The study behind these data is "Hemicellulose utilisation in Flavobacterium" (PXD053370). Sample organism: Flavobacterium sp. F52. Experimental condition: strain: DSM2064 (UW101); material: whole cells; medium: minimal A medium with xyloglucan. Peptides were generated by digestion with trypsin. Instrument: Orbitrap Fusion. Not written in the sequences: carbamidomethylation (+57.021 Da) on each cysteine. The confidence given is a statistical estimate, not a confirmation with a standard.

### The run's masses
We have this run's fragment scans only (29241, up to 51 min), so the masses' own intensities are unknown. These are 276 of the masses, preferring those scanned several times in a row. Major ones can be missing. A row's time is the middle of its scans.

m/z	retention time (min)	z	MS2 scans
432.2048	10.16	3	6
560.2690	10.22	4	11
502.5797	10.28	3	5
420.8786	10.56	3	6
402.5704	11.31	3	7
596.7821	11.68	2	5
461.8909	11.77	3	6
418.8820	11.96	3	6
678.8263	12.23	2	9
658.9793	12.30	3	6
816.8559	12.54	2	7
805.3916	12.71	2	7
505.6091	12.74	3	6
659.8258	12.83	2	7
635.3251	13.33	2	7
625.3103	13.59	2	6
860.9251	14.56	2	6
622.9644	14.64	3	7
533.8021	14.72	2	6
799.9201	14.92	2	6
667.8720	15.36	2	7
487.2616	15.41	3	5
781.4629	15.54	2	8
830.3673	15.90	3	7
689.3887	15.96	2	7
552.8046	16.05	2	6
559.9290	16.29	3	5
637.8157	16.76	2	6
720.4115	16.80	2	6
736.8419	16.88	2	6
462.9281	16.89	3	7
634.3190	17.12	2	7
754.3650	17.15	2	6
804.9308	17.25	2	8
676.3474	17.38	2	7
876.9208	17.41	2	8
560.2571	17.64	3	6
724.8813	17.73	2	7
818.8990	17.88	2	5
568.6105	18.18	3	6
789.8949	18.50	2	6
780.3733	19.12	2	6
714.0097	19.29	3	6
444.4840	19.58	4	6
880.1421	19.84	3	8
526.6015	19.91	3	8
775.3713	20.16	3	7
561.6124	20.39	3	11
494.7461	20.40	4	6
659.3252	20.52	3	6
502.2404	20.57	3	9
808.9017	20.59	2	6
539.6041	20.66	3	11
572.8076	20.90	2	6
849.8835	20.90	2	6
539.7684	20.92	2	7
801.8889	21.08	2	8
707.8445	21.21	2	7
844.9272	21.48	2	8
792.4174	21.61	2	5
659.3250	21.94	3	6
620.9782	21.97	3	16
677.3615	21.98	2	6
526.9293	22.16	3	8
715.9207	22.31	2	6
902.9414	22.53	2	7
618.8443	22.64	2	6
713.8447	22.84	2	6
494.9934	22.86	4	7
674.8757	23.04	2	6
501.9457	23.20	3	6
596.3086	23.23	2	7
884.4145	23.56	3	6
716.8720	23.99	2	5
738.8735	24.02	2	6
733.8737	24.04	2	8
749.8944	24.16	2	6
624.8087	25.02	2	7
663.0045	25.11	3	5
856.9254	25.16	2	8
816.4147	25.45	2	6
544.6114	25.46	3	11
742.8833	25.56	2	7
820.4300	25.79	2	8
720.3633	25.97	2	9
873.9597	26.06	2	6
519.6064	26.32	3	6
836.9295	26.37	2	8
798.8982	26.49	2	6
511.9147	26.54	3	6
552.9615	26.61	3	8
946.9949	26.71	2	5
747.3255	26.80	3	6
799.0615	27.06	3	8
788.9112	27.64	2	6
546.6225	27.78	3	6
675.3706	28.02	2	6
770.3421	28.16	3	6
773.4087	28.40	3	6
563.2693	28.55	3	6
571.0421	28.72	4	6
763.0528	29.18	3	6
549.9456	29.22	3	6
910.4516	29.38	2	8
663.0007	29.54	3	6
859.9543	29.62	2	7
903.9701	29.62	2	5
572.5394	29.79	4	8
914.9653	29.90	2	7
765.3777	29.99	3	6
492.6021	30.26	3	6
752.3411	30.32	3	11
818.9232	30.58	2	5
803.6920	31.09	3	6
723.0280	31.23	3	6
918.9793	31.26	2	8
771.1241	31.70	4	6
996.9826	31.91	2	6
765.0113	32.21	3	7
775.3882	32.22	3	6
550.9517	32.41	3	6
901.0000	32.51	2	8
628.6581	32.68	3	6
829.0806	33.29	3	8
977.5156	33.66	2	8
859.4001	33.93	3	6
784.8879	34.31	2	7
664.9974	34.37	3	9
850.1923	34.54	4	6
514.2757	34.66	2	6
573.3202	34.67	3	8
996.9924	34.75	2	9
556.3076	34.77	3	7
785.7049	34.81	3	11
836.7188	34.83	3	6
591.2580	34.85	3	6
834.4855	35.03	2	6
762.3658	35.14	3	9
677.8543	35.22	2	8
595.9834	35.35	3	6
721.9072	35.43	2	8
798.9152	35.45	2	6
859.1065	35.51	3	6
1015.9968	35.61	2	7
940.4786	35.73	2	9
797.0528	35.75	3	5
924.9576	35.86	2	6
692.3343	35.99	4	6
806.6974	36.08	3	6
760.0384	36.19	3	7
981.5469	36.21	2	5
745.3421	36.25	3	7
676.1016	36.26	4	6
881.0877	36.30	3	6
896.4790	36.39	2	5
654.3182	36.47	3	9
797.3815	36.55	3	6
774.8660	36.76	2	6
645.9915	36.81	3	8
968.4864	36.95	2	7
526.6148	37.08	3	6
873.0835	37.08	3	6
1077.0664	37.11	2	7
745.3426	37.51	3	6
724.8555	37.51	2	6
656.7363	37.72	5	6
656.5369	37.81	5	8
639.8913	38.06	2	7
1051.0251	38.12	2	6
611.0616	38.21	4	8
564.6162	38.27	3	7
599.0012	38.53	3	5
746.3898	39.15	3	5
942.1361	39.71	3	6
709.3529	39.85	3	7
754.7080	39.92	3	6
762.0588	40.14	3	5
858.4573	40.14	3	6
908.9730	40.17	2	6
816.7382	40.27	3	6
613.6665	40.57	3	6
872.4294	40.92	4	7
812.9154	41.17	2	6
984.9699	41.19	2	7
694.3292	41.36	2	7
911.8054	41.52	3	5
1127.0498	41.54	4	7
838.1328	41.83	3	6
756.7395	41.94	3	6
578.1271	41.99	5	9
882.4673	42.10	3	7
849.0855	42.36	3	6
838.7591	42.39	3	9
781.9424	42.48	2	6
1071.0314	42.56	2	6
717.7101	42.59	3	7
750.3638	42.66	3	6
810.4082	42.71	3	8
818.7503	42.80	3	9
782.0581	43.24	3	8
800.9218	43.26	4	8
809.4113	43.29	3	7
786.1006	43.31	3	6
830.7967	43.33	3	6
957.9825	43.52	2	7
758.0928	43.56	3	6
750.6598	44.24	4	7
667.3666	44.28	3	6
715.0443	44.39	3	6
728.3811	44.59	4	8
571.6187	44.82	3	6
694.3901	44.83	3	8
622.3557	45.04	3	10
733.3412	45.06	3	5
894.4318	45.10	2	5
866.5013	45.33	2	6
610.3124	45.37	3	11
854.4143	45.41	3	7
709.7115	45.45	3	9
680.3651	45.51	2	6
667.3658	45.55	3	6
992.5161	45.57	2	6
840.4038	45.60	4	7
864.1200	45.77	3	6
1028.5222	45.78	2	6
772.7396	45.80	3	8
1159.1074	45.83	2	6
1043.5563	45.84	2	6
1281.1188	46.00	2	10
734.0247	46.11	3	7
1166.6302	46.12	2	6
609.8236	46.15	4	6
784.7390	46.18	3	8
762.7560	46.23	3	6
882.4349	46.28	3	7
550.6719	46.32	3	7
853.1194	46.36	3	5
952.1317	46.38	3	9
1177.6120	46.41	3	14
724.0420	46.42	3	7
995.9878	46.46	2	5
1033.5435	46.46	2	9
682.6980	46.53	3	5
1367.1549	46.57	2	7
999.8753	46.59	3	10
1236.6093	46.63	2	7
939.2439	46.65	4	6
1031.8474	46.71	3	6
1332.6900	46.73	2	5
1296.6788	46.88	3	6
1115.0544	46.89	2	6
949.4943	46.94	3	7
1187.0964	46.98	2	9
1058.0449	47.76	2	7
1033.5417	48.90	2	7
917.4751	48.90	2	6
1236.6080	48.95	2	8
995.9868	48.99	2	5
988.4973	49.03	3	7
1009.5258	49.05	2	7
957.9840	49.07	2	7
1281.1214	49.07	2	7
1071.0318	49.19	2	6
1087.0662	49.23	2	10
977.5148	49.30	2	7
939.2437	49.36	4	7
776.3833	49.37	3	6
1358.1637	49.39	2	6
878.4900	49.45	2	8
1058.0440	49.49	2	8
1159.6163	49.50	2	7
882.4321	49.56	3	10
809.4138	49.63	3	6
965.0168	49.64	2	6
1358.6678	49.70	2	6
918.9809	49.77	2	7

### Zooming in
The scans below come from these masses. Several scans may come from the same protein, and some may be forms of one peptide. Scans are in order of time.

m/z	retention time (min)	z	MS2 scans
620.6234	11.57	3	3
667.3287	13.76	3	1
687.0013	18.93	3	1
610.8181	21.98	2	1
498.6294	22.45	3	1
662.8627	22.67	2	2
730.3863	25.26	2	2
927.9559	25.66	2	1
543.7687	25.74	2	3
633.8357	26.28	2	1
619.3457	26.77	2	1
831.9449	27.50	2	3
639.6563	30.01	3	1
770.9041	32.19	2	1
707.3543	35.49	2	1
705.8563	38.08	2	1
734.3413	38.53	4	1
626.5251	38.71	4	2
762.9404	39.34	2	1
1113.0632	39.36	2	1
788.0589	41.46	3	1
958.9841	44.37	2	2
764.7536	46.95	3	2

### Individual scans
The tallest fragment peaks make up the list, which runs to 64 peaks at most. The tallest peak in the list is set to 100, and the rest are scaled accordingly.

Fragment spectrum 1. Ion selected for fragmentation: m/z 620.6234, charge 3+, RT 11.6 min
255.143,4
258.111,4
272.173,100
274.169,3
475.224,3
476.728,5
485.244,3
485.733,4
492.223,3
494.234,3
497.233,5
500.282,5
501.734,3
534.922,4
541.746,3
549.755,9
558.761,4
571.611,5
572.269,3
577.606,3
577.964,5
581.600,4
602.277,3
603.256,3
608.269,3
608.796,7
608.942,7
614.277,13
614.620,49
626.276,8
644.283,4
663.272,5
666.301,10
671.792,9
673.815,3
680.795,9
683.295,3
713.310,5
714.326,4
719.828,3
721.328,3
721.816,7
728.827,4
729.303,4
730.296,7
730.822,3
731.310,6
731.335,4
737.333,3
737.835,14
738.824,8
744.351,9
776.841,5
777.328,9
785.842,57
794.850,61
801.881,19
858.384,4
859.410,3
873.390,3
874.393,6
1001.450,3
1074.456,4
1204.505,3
Labelled peaks:
272.173,y2
500.282,y4
744.351,y6
873.390,y7
1001.450,y8
608.796,y10 2+
737.835,y12 2+
801.881,y13 2+
534.922,y13 3+
577.606,y14 3+
258.111,b2
644.283,b5
731.310,b6
859.410,b7
494.234,b8 2+
558.761,b9 2+
680.795,b11 2+
737.333,b12 2+
794.850,b13 2+
255.143,y2-NH3
492.223,y8-H2O 2+
497.233,b4-H2O
626.276,b5-H2O
713.310,b6-H2O
485.733,b8-NH3 2+
549.755,b9-H2O 2+
614.277,b10-H2O 2+
671.792,b11-H2O 2+
728.827,b12-NH3 2+
785.842,b13-H2O 2+
614.620,precursor-H2O 3+
Ranking:
  EQKEESKQEEDIDPR	0.99

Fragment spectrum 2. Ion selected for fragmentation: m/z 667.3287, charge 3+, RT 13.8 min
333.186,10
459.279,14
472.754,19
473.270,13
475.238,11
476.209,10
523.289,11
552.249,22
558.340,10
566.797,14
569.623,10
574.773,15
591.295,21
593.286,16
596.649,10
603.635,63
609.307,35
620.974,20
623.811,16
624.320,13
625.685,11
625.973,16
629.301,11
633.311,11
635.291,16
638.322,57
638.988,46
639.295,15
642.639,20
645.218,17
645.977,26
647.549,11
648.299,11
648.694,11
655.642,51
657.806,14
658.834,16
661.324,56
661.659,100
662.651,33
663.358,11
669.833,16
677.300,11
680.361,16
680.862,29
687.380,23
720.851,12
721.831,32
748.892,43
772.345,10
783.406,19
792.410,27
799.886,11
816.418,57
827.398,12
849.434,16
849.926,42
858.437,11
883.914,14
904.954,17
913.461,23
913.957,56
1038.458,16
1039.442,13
Labelled peaks:
558.340,y5
687.380,y6
816.418,y7
472.754,y8 2+
523.289,y9 2+
566.797,y10 2+
623.811,y11 2+
680.361,y12 2+
748.892,y13 2+
792.410,y14 2+
849.434,y15 2+
913.461,y16 2+
609.307,y16 3+
638.322,y17 3+
721.831,b13 2+
783.406,y14-H2O 2+
904.954,y16-NH3 2+
1038.458,b10-H2O
1039.442,b10-NH3
648.299,b12-H2O 2+
661.324,precursor-H2O 3+
661.659,precursor-NH3 3+
Ranking:
  SSQNSHINSTKEEVNLGR	0.99

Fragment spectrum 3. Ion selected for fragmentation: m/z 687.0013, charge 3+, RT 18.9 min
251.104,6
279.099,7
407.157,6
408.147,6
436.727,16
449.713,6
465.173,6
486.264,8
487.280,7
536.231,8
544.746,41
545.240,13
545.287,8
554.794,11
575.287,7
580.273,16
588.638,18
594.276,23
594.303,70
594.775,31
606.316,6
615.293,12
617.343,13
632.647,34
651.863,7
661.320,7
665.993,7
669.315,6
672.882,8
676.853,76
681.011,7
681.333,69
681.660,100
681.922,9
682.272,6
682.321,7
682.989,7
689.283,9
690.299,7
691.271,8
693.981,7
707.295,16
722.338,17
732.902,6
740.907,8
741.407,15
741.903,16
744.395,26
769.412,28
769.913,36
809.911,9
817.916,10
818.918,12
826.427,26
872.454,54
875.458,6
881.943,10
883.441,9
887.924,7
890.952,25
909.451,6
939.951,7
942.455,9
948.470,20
Labelled peaks:
744.395,y6
872.454,y7
436.727,y7 2+
486.264,y8 2+
554.794,y9 2+
676.853,y11 2+
740.907,y12 2+
769.412,y13 2+
826.427,y14 2+
890.952,y15 2+
594.303,y15 3+
948.470,y16 2+
632.647,y16 3+
279.099,b2
707.295,b6
544.746,b9 2+
594.276,b10 2+
722.338,b12 2+
817.916,y14-NH3 2+
881.943,y15-H2O 2+
939.951,y16-NH3 2+
689.283,b6-H2O
536.231,b9-NH3 2+
251.104,a2
681.333,precursor-NH3 3+
594.775,b10 2+ M+1
769.913,y13 2+ M+1
Ranking:
  YDENGKPFHVQQAEQIR	0.99

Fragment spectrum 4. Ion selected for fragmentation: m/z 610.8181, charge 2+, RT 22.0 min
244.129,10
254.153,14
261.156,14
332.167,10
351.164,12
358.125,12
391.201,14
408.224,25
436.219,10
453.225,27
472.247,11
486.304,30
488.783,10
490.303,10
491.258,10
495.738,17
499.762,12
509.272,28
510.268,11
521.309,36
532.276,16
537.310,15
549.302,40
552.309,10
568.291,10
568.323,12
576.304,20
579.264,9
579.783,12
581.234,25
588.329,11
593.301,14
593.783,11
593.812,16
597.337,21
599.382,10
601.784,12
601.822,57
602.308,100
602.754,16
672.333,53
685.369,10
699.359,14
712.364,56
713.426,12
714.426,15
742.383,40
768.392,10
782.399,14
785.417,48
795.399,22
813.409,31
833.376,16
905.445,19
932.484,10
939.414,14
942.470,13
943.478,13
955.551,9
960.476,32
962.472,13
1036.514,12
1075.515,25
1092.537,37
Labelled peaks:
261.156,y2
408.224,y3
509.272,y4
672.333,y5
785.417,y6
1092.537,y9
436.219,b4
549.302,b5
712.364,b6
813.409,b7
960.476,b8
244.129,y2-NH3
391.201,y3-NH3
491.258,y4-H2O
768.392,y6-NH3
1075.515,y9-NH3
532.276,b5-NH3
795.399,b7-H2O
942.470,b8-H2O
521.309,a5
932.484,a8
602.308,precursor-NH3 2+
943.478,b8-H2O M+1
Ranking:
  KGSYLYTFNK	0.99

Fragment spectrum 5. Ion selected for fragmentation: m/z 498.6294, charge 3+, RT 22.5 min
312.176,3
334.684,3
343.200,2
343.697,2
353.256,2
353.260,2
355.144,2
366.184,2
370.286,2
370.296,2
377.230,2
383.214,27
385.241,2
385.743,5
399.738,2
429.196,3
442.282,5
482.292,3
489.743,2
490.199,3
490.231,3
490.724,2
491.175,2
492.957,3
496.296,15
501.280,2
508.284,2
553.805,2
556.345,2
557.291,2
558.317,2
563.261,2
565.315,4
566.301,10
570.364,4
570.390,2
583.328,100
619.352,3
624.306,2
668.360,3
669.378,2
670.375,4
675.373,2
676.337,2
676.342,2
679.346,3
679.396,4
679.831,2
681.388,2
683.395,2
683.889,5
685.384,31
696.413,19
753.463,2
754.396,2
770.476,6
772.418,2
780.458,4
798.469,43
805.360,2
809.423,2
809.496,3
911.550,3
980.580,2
Labelled peaks:
312.176,y2
383.214,y3
496.296,y4
583.328,y5
696.413,y6
809.496,y7
619.352,y11 2+
683.395,y12 2+
570.364,b5
685.384,b6
343.200,b6 2+
798.469,b7
399.738,b7 2+
911.550,b8
366.184,y3-NH3
565.315,y5-H2O
566.301,y5-NH3
553.805,y10-H2O 2+
353.256,b3-NH3
482.292,b4-NH3
668.360,b6-NH3
334.684,b6-NH3 2+
780.458,b7-H2O
980.580,b9-H2O
770.476,a7
492.957,precursor-NH3 3+
385.241,internal ISIA
429.196,internal LEAD
Ranking:
  KKLEADLISIAHR	0.99

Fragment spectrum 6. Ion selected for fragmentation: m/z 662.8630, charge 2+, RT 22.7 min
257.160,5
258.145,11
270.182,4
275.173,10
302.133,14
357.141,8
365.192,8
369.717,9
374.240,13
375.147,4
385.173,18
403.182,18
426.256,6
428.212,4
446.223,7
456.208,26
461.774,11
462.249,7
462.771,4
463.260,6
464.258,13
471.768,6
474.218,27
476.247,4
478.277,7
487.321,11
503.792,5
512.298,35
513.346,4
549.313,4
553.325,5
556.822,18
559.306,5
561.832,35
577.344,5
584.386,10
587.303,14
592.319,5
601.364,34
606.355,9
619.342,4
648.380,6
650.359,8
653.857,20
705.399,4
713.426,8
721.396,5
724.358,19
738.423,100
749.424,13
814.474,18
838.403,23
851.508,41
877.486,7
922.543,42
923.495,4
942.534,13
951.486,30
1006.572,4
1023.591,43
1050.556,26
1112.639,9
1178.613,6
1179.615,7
Labelled peaks:
275.173,y2
374.240,y3
487.321,y4
601.364,y5
738.423,y6
369.717,y6 2+
851.508,y7
426.256,y7 2+
922.543,y8
461.774,y8 2+
1023.591,y9
512.298,y9 2+
561.832,y10 2+
619.342,y11 2+
302.133,b3
403.182,b4
474.218,b5
587.303,b6
724.358,b7
838.403,b8
951.486,b9
476.247,b9 2+
1050.556,b10
1178.613,b11
257.160,y2-H2O
258.145,y2-NH3
721.396,y6-NH3
1006.572,y9-NH3
503.792,y9-NH3 2+
553.325,y10-NH3 2+
385.173,b4-H2O
456.208,b5-H2O
446.223,a5
559.306,a6
923.495,a9
653.857,precursor-H2O 2+
365.192,internal IHN
464.258,internal HNLV
478.277,internal IHNL
1179.615,b11 M+1
Ranking:
  SDVTAIHNLVQK	0.99

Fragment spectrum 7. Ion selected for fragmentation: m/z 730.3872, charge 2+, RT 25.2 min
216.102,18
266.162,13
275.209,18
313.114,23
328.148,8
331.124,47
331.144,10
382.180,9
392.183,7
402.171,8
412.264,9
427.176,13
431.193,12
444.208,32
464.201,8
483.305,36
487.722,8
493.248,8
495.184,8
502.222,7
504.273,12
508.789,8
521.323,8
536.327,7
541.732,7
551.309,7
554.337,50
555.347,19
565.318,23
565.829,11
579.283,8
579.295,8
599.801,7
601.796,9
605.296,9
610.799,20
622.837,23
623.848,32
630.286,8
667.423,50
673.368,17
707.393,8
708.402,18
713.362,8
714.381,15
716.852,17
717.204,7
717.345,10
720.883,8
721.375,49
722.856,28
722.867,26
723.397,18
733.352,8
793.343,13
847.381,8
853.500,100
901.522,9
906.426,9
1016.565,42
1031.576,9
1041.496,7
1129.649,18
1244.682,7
Labelled peaks:
275.209,y2
412.264,y3
483.305,y4
554.337,y5
667.423,y6
853.500,y7
1016.565,y8
508.789,y8 2+
1129.649,y9
1244.682,y10
622.837,y10 2+
673.368,y11 2+
216.102,b2
331.124,b3
444.208,b4
793.343,b6
906.426,b7
313.114,b3-H2O
427.176,b4-NH3
721.375,precursor-H2O 2+
266.162,internal HK
392.183,internal DLY
Ranking:
  NTDLYWLAAHKK	0.99

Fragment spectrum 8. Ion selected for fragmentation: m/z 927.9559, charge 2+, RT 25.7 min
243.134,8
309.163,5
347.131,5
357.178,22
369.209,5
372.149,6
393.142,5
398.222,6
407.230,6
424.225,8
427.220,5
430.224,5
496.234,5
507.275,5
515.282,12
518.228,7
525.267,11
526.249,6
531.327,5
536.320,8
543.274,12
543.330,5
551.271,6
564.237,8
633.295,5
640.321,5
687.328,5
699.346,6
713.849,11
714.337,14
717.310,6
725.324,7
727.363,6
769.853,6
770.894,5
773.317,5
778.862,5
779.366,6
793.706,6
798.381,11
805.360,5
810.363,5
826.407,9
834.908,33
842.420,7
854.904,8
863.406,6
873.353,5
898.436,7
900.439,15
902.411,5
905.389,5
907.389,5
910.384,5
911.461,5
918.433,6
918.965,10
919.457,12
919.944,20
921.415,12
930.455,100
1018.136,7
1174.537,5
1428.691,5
Labelled peaks:
407.230,y3
900.439,y7
507.275,y8 2+
713.849,y12 2+
834.908,y14 2+
543.274,b5
640.321,b6
727.363,b7
854.904,b15 2+
769.853,y13-NH3 2+
826.407,y14-NH3 2+
525.267,b5-H2O
526.249,b5-NH3
515.282,a5
918.965,precursor-H2O 2+
919.457,precursor-NH3 2+
357.178,internal IEN
Ranking:
  SVIENPSDISYDKYPK	0.99

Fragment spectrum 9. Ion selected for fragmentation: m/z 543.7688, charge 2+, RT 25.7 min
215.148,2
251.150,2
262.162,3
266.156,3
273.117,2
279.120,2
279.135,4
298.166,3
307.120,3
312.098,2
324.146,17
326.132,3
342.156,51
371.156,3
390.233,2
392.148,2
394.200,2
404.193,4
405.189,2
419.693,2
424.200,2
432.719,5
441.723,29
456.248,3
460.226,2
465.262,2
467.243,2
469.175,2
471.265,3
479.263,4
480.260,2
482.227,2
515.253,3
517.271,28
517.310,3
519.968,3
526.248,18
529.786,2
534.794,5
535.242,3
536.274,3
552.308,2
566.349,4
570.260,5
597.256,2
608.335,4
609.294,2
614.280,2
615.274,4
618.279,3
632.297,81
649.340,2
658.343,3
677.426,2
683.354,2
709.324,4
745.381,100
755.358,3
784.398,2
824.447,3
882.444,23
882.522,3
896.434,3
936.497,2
Labelled peaks:
404.193,y3
517.271,y4
632.297,y5
745.381,y6
882.444,y7
441.723,y7 2+
515.253,y8 2+
342.156,b3
570.260,b5
683.354,b6
273.117,y2-NH3
614.280,y5-H2O
615.274,y5-NH3
432.719,y7-H2O 2+
324.146,b3-H2O
251.150,internal HI
479.263,internal HIDL
Ranking:
  GFHIDLNDR	0.99

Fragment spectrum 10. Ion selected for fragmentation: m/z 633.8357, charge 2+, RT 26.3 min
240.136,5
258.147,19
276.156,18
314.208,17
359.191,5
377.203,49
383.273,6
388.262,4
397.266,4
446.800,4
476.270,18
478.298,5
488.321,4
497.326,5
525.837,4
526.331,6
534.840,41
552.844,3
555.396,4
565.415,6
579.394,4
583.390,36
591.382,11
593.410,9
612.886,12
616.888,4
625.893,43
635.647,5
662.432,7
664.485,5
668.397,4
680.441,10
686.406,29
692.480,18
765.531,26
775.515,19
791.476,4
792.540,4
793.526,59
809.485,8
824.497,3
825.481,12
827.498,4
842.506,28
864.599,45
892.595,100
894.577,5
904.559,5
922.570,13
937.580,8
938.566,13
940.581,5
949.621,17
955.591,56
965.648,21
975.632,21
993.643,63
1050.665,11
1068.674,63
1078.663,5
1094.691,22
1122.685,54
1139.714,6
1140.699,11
Labelled peaks:
388.262,y3
258.147,y2-NH3
791.476,y7-NH3
Ranking:
  LDDDAVHLLQK	0.60

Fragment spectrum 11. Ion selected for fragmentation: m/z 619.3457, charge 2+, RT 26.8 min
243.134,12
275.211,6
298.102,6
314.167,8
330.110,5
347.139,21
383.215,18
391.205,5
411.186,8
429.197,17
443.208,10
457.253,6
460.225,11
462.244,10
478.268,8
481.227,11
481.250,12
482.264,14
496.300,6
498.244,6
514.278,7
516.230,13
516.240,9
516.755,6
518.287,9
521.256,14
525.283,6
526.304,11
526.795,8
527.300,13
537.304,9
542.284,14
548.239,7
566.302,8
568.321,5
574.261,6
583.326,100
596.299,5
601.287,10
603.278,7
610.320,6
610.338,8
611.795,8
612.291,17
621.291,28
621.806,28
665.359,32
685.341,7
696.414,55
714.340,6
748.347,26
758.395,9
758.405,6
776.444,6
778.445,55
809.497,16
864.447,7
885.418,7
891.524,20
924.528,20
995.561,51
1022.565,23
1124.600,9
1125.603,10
Compared with scan 5, this peptide measures about 256.19 Da lighter. Recurring here: that scan's y3, y4, y5, y6 and y7. Moved by the same mass: scan 5's b5 to 314.167 (b3 here), b6 to 429.197 (b4 here), b7 to 542.284 (b5 here).
Labelled peaks:
383.215,y3
496.300,y4
583.326,y5
696.414,y6
809.497,y7
924.528,y8
995.561,y9
1124.600,y10
243.134,b2
314.167,b3
429.197,b4
542.284,b5
566.302,y5-NH3
411.186,b4-H2O
610.338,precursor-H2O 2+
1125.603,y10 M+1
Ranking:
  LEADLISIAHR	0.99

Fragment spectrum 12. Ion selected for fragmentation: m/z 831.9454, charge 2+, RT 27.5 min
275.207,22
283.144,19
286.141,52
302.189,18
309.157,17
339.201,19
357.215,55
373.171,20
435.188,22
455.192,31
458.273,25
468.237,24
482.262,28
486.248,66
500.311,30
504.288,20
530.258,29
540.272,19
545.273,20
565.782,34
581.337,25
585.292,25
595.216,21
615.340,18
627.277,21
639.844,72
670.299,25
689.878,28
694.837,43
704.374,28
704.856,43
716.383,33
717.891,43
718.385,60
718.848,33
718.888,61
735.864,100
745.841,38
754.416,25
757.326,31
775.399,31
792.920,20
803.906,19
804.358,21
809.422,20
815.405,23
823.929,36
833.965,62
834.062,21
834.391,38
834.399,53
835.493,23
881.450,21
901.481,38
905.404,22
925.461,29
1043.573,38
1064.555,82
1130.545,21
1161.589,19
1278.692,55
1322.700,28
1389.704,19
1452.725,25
Labelled peaks:
275.207,y2
754.416,y6
901.481,y7
1064.555,y8
1278.692,y10
639.844,y10 2+
717.891,y12 2+
775.399,y13 2+
286.141,b3
486.248,b5
694.837,b12 2+
468.237,b5-H2O
581.337,b6-H2O
373.171,internal DGVT
Ranking:
  LDGVTLYFNHEVKK	0.99

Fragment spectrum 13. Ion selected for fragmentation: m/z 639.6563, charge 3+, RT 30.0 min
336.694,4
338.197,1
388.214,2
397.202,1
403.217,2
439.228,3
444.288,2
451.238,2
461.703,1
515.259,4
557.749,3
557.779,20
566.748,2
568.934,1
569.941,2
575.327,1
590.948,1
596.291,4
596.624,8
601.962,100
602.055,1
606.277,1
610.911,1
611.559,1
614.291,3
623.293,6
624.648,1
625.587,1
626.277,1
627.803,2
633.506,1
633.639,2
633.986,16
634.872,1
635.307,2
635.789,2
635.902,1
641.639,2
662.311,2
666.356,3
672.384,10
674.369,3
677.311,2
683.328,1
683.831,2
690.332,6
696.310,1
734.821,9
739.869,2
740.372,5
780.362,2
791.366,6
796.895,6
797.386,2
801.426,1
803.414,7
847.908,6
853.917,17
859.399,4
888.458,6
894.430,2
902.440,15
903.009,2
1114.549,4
Labelled peaks:
803.414,y7
1114.549,b10
614.291,y11-NH3 2+
633.986,precursor-NH3 3+
Ranking:
  SLMDLINETPDEILGTR	0.60

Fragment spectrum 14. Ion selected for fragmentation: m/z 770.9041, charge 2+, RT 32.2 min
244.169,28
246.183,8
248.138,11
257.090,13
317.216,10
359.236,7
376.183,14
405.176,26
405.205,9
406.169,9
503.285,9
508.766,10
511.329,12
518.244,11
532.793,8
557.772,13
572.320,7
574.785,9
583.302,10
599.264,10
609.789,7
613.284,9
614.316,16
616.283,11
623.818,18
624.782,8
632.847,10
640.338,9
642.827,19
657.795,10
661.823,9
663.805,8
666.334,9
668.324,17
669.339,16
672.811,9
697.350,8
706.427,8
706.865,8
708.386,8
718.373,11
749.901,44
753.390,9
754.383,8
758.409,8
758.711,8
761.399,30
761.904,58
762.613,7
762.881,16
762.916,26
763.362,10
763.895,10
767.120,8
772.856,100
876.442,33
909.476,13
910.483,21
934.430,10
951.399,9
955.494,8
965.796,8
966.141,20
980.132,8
Labelled peaks: none
Ranking: none found

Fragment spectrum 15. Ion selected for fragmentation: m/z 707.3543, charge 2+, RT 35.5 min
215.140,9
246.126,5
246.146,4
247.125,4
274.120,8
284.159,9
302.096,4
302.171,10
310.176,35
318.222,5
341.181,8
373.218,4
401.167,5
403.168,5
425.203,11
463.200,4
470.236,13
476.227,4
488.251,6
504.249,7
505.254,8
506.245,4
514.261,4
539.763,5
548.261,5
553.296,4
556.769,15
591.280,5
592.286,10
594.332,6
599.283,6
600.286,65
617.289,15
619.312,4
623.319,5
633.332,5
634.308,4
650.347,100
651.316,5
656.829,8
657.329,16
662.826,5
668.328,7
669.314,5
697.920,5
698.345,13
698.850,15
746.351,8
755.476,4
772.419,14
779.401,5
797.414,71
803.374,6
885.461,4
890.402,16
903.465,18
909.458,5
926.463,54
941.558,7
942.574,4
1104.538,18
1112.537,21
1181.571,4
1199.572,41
Labelled peaks:
310.176,y2
797.414,y6
926.463,y7
514.261,y8 2+
488.251,b4
617.289,b5
1104.538,b9
505.254,y8-H2O 2+
470.236,b4-H2O
599.283,b5-H2O
698.345,precursor-H2O 2+
698.850,precursor-H2O 2+ M+1
Ranking:
  LWSTENPYLYK	0.90

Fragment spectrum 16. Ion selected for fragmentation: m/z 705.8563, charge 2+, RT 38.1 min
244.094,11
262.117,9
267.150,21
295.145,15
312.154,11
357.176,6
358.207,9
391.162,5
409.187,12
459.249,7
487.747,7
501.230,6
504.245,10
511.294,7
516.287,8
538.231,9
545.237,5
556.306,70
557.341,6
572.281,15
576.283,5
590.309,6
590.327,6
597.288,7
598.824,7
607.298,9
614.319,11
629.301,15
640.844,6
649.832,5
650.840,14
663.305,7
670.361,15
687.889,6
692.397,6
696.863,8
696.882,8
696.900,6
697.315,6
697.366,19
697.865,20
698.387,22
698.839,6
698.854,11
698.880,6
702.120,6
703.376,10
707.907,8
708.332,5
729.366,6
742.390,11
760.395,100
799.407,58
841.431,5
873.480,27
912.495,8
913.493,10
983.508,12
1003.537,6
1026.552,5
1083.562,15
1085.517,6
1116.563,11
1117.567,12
Labelled peaks:
358.207,y3
556.306,y5
703.376,y6
760.395,y7
873.480,y8
1116.563,y10
295.145,b2
409.187,b3
538.231,b4
708.332,b6
742.390,y7-H2O
267.150,a2
357.176,internal NEL
391.162,internal FNE
504.245,internal FNEL
1117.567,y10 M+1
Ranking:
  FFNELGFPTNPK	0.99

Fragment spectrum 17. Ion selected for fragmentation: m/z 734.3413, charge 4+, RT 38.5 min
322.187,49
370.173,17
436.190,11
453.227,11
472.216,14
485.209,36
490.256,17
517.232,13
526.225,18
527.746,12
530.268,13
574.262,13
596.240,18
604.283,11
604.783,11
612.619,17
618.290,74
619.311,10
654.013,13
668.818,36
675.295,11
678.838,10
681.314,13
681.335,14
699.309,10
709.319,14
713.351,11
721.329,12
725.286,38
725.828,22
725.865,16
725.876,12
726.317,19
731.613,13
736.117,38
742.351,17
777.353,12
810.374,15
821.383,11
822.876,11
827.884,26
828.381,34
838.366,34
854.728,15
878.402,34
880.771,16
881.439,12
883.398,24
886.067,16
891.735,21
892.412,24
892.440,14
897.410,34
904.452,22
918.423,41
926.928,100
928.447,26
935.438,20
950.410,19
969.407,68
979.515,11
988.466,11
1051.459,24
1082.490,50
Labelled peaks:
322.187,y2
699.309,y5
950.410,y7
1051.459,y8
526.225,y8 2+
618.290,y10 2+
668.818,y11 2+
742.351,y12 2+
827.884,y14 2+
878.402,y15 2+
926.928,y16 2+
897.410,y23 3+
726.317,b6
969.407,b8
485.209,b8 2+
1082.490,b9
517.232,y8-H2O 2+
574.262,y9-NH3 2+
918.423,y16-NH3 2+
370.173,internal PTGN
828.381,y14 2+ M+1
Ranking:
  MLETNHENIPTGNFTALTNHDFDFR	0.99

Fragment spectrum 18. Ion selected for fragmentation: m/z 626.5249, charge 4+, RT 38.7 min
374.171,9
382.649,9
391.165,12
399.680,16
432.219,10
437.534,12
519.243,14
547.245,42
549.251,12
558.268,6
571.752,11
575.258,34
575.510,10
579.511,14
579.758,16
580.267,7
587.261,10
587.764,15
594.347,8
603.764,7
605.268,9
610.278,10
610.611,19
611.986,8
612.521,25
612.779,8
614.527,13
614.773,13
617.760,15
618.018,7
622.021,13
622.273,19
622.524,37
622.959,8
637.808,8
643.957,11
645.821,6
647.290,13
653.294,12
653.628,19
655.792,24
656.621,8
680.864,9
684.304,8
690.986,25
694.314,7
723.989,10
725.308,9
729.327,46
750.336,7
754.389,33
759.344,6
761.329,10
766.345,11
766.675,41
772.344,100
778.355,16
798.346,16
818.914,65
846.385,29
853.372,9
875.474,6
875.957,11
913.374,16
Labelled peaks:
432.219,y3
547.245,y4
684.304,y5
798.346,y6
399.680,y6 2+
913.374,y7
587.261,y9 2+
655.792,y10 2+
437.534,y10 3+
846.385,y13 2+
610.278,y14 3+
653.294,y15 3+
690.986,y16 3+
729.327,y17 3+
772.344,y18 3+
579.511,y18 4+
853.372,b14 2+
391.165,y6-NH3 2+
647.290,y10-NH3 2+
622.021,precursor-H2O 4+
622.273,precursor-NH3 4+
579.758,y18 4+ M+1
587.764,y9 2+ M+1
610.611,y14 3+ M+1
622.524,precursor-NH3 4+ M+1
653.628,y15 3+ M+1
Ranking:
  GMEDIEHHMLHFLDNHDEQR	0.99

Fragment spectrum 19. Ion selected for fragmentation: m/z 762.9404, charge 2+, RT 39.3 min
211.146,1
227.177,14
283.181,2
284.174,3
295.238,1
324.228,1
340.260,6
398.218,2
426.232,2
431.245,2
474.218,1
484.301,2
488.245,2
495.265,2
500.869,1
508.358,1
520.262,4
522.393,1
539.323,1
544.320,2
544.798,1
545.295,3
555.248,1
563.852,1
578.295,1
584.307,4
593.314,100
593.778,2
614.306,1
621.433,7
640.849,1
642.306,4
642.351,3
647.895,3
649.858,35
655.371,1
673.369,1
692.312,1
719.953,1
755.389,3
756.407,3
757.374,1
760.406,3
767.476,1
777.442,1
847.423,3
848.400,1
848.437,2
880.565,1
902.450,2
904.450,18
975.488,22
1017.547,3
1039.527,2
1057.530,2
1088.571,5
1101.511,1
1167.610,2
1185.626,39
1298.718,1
Labelled peaks:
284.174,y2
431.245,y3
544.320,y4
673.369,y5
760.406,y6
847.423,y7
904.450,y8
975.488,y9
488.245,y9 2+
1088.571,y10
544.798,y10 2+
1185.626,y11
593.314,y11 2+
1298.718,y12
649.858,y12 2+
227.177,b2
340.260,b3
621.433,b6
1167.610,y11-H2O
584.307,y11-H2O 2+
640.849,y12-H2O 2+
211.146,internal IP
324.228,internal IIP
398.218,internal IFH
426.232,internal PLAGS
Ranking:
  IIIPLAGSSEIFHK	0.99

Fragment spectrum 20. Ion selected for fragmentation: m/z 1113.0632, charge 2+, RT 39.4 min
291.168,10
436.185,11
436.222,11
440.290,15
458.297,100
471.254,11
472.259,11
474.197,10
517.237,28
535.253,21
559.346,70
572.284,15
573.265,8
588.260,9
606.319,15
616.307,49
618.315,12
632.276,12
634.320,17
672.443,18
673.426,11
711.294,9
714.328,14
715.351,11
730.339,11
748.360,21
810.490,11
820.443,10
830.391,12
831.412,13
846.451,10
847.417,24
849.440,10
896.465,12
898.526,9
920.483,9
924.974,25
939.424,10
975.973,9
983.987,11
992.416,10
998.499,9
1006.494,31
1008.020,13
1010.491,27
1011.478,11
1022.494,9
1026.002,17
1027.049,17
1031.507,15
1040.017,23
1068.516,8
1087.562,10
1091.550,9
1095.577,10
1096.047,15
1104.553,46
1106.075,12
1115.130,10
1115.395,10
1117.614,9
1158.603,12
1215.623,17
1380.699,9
Labelled peaks:
458.297,y4
559.346,y5
1158.603,y10
1215.623,y11
896.465,y16 2+
924.974,y17 2+
1006.494,y18 2+
535.253,b6
634.320,b7
748.360,b8
847.417,b9
1010.491,b10
1040.017,b20 2+
440.290,y4-H2O
517.237,b6-H2O
616.307,b7-H2O
730.339,b8-H2O
830.391,b9-NH3
1031.507,b20-NH3 2+
606.319,a7
1104.553,precursor-NH3 2+
Ranking:
  GGVYGTVNVYGDFSHLTPTIK	0.99

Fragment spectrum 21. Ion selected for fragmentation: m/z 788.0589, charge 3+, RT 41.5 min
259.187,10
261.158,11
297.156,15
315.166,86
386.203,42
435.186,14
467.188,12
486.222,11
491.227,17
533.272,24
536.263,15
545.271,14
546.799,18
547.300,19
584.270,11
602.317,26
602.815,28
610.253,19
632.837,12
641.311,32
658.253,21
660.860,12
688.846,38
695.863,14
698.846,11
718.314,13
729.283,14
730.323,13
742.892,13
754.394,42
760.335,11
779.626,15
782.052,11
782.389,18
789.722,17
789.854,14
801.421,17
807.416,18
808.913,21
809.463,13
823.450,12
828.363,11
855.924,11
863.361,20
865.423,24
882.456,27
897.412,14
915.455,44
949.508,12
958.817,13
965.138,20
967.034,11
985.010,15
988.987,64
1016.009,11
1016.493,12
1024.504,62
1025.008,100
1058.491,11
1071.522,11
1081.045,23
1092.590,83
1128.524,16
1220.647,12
Labelled peaks:
261.158,y2
641.311,y5
754.394,y6
882.456,y7
1092.590,y9
546.799,y9 2+
1220.647,y10
807.416,y13 2+
915.455,y15 2+
988.987,y16 2+
1024.504,y17 2+
1081.045,y18 2+
315.166,b3
386.203,b4
533.272,b5
865.423,y7-NH3
602.317,y10-NH3 2+
855.924,y14-H2O 2+
297.156,b3-H2O
863.361,b8-NH3
782.052,precursor-H2O 3+
782.389,precursor-NH3 3+
435.186,internal AFTD
547.300,y9 2+ M+1
602.815,y10-NH3 2+ M+1
1025.008,y17 2+ M+1
Ranking:
  NSLAFTDMYVQPLQLGWHNK	0.99

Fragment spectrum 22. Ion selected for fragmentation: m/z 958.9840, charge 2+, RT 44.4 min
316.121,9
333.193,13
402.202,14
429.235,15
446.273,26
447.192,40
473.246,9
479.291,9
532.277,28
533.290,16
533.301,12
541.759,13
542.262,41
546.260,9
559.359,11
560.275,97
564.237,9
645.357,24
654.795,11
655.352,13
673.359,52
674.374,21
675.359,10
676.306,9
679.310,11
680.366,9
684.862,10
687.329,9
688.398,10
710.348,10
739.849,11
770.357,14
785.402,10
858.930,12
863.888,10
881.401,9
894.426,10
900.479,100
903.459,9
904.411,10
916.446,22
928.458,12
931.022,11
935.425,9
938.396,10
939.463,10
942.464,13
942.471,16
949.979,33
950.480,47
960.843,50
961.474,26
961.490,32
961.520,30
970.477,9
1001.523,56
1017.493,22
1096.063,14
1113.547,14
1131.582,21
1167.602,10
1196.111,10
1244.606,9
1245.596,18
Labelled peaks:
333.193,y3
446.273,y4
559.359,y5
688.398,y6
900.479,y8
1001.523,y9
1244.606,y11
858.930,y15 2+
447.192,b4
560.275,b5
673.359,b6
916.446,b8
1017.493,b9
1113.547,y10-NH3
542.262,b5-H2O
655.352,b6-H2O
532.277,a5
949.979,precursor-H2O 2+
950.480,precursor-NH3 2+
473.246,internal LMDL
Ranking:
  SLMDLINETPDEILGTR	0.99

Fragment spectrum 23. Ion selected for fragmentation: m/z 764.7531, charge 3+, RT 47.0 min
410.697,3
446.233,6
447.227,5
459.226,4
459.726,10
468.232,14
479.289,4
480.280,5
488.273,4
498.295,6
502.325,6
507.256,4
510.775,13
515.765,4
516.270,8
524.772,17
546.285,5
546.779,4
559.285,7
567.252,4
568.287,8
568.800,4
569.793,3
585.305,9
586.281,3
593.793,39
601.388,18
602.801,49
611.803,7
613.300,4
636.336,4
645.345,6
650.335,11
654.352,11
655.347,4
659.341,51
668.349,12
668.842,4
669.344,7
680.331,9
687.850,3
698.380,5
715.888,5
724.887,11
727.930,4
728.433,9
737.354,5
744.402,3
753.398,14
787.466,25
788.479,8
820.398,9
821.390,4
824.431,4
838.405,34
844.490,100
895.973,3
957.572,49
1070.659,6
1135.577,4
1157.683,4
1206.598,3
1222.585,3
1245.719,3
Labelled peaks:
502.325,y4
601.388,y5
787.466,y6
844.490,y7
957.572,y8
479.289,y8 2+
1070.659,y9
1157.683,y10
727.930,y13 2+
567.252,b5
680.331,b6
737.354,b7
838.405,b8
468.232,b9 2+
524.772,b10 2+
1135.577,b11
568.287,b11 2+
1222.585,b12
611.803,b12 2+
668.349,b13 2+
724.887,b14 2+
753.398,b15 2+
895.973,b17 2+
820.398,b8-H2O
410.697,b8-H2O 2+
459.226,b9-H2O 2+
515.765,b10-H2O 2+
559.285,b11-H2O 2+
602.801,b12-H2O 2+
659.341,b13-H2O 2+
715.888,b14-H2O 2+
744.402,b15-H2O 2+
Ranking:
  ETAHQIGTPLSSLIGWVEILK	0.99

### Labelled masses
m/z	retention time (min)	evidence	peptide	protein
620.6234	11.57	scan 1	EQKEESKQEEDIDPR	-
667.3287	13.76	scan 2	SSQNSHINSTKEEVNLGR	-
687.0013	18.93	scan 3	YDENGKPFHVQQAEQIR	-
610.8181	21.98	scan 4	KGSYLYTFNK	NUDIX hydrolase (A0A444W216)
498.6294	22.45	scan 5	KKLEADLISIAHR	Uncharacterized protein (A0AAC9CZZ7)
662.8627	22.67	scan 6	SDVTAIHNLVQK	ATPase RavA (A0AAC9CY01)
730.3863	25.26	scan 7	NTDLYWLAAHKK	-
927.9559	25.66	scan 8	SVIENPSDISYDKYPK	-
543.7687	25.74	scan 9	GFHIDLNDR	Uncharacterized protein (A0AAC9CZZ7)
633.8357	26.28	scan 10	LDDDAVHLLQK (uncertain)	-
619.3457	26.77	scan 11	LEADLISIAHR	Uncharacterized protein (A0AAC9CZZ7)
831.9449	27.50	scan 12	LDGVTLYFNHEVKK	-
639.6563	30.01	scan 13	SLMDLINETPDEILGTR (uncertain)	-
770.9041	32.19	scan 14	unknown	-
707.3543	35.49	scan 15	LWSTENPYLYK	-
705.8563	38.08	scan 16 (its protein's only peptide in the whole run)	FFNELGFPTNPK	Lactoylglutathione lyase-like protein (A0A444VU00) (rests on one peptide)
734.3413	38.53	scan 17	MLETNHENIPTGNFTALTNHDFDFR	-
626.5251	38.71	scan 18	GMEDIEHHMLHFLDNHDEQR	-
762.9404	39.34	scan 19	IIIPLAGSSEIFHK	-
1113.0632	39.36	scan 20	GGVYGTVNVYGDFSHLTPTIK	-
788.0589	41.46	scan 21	NSLAFTDMYVQPLQLGWHNK	-
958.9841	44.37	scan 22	SLMDLINETPDEILGTR	-
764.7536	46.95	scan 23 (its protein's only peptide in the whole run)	ETAHQIGTPLSSLIGWVEILK	histidine kinase (A0ABY0L5C0) (rests on one peptide)

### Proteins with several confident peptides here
- Scans 5, 9 and 11: 3 peptides of Uncharacterized protein (BB050_01936, A0AAC9CZZ7, Flavobacterium anhuiense). These scans cover residues 3-15 and 267-275 of its 340 residues.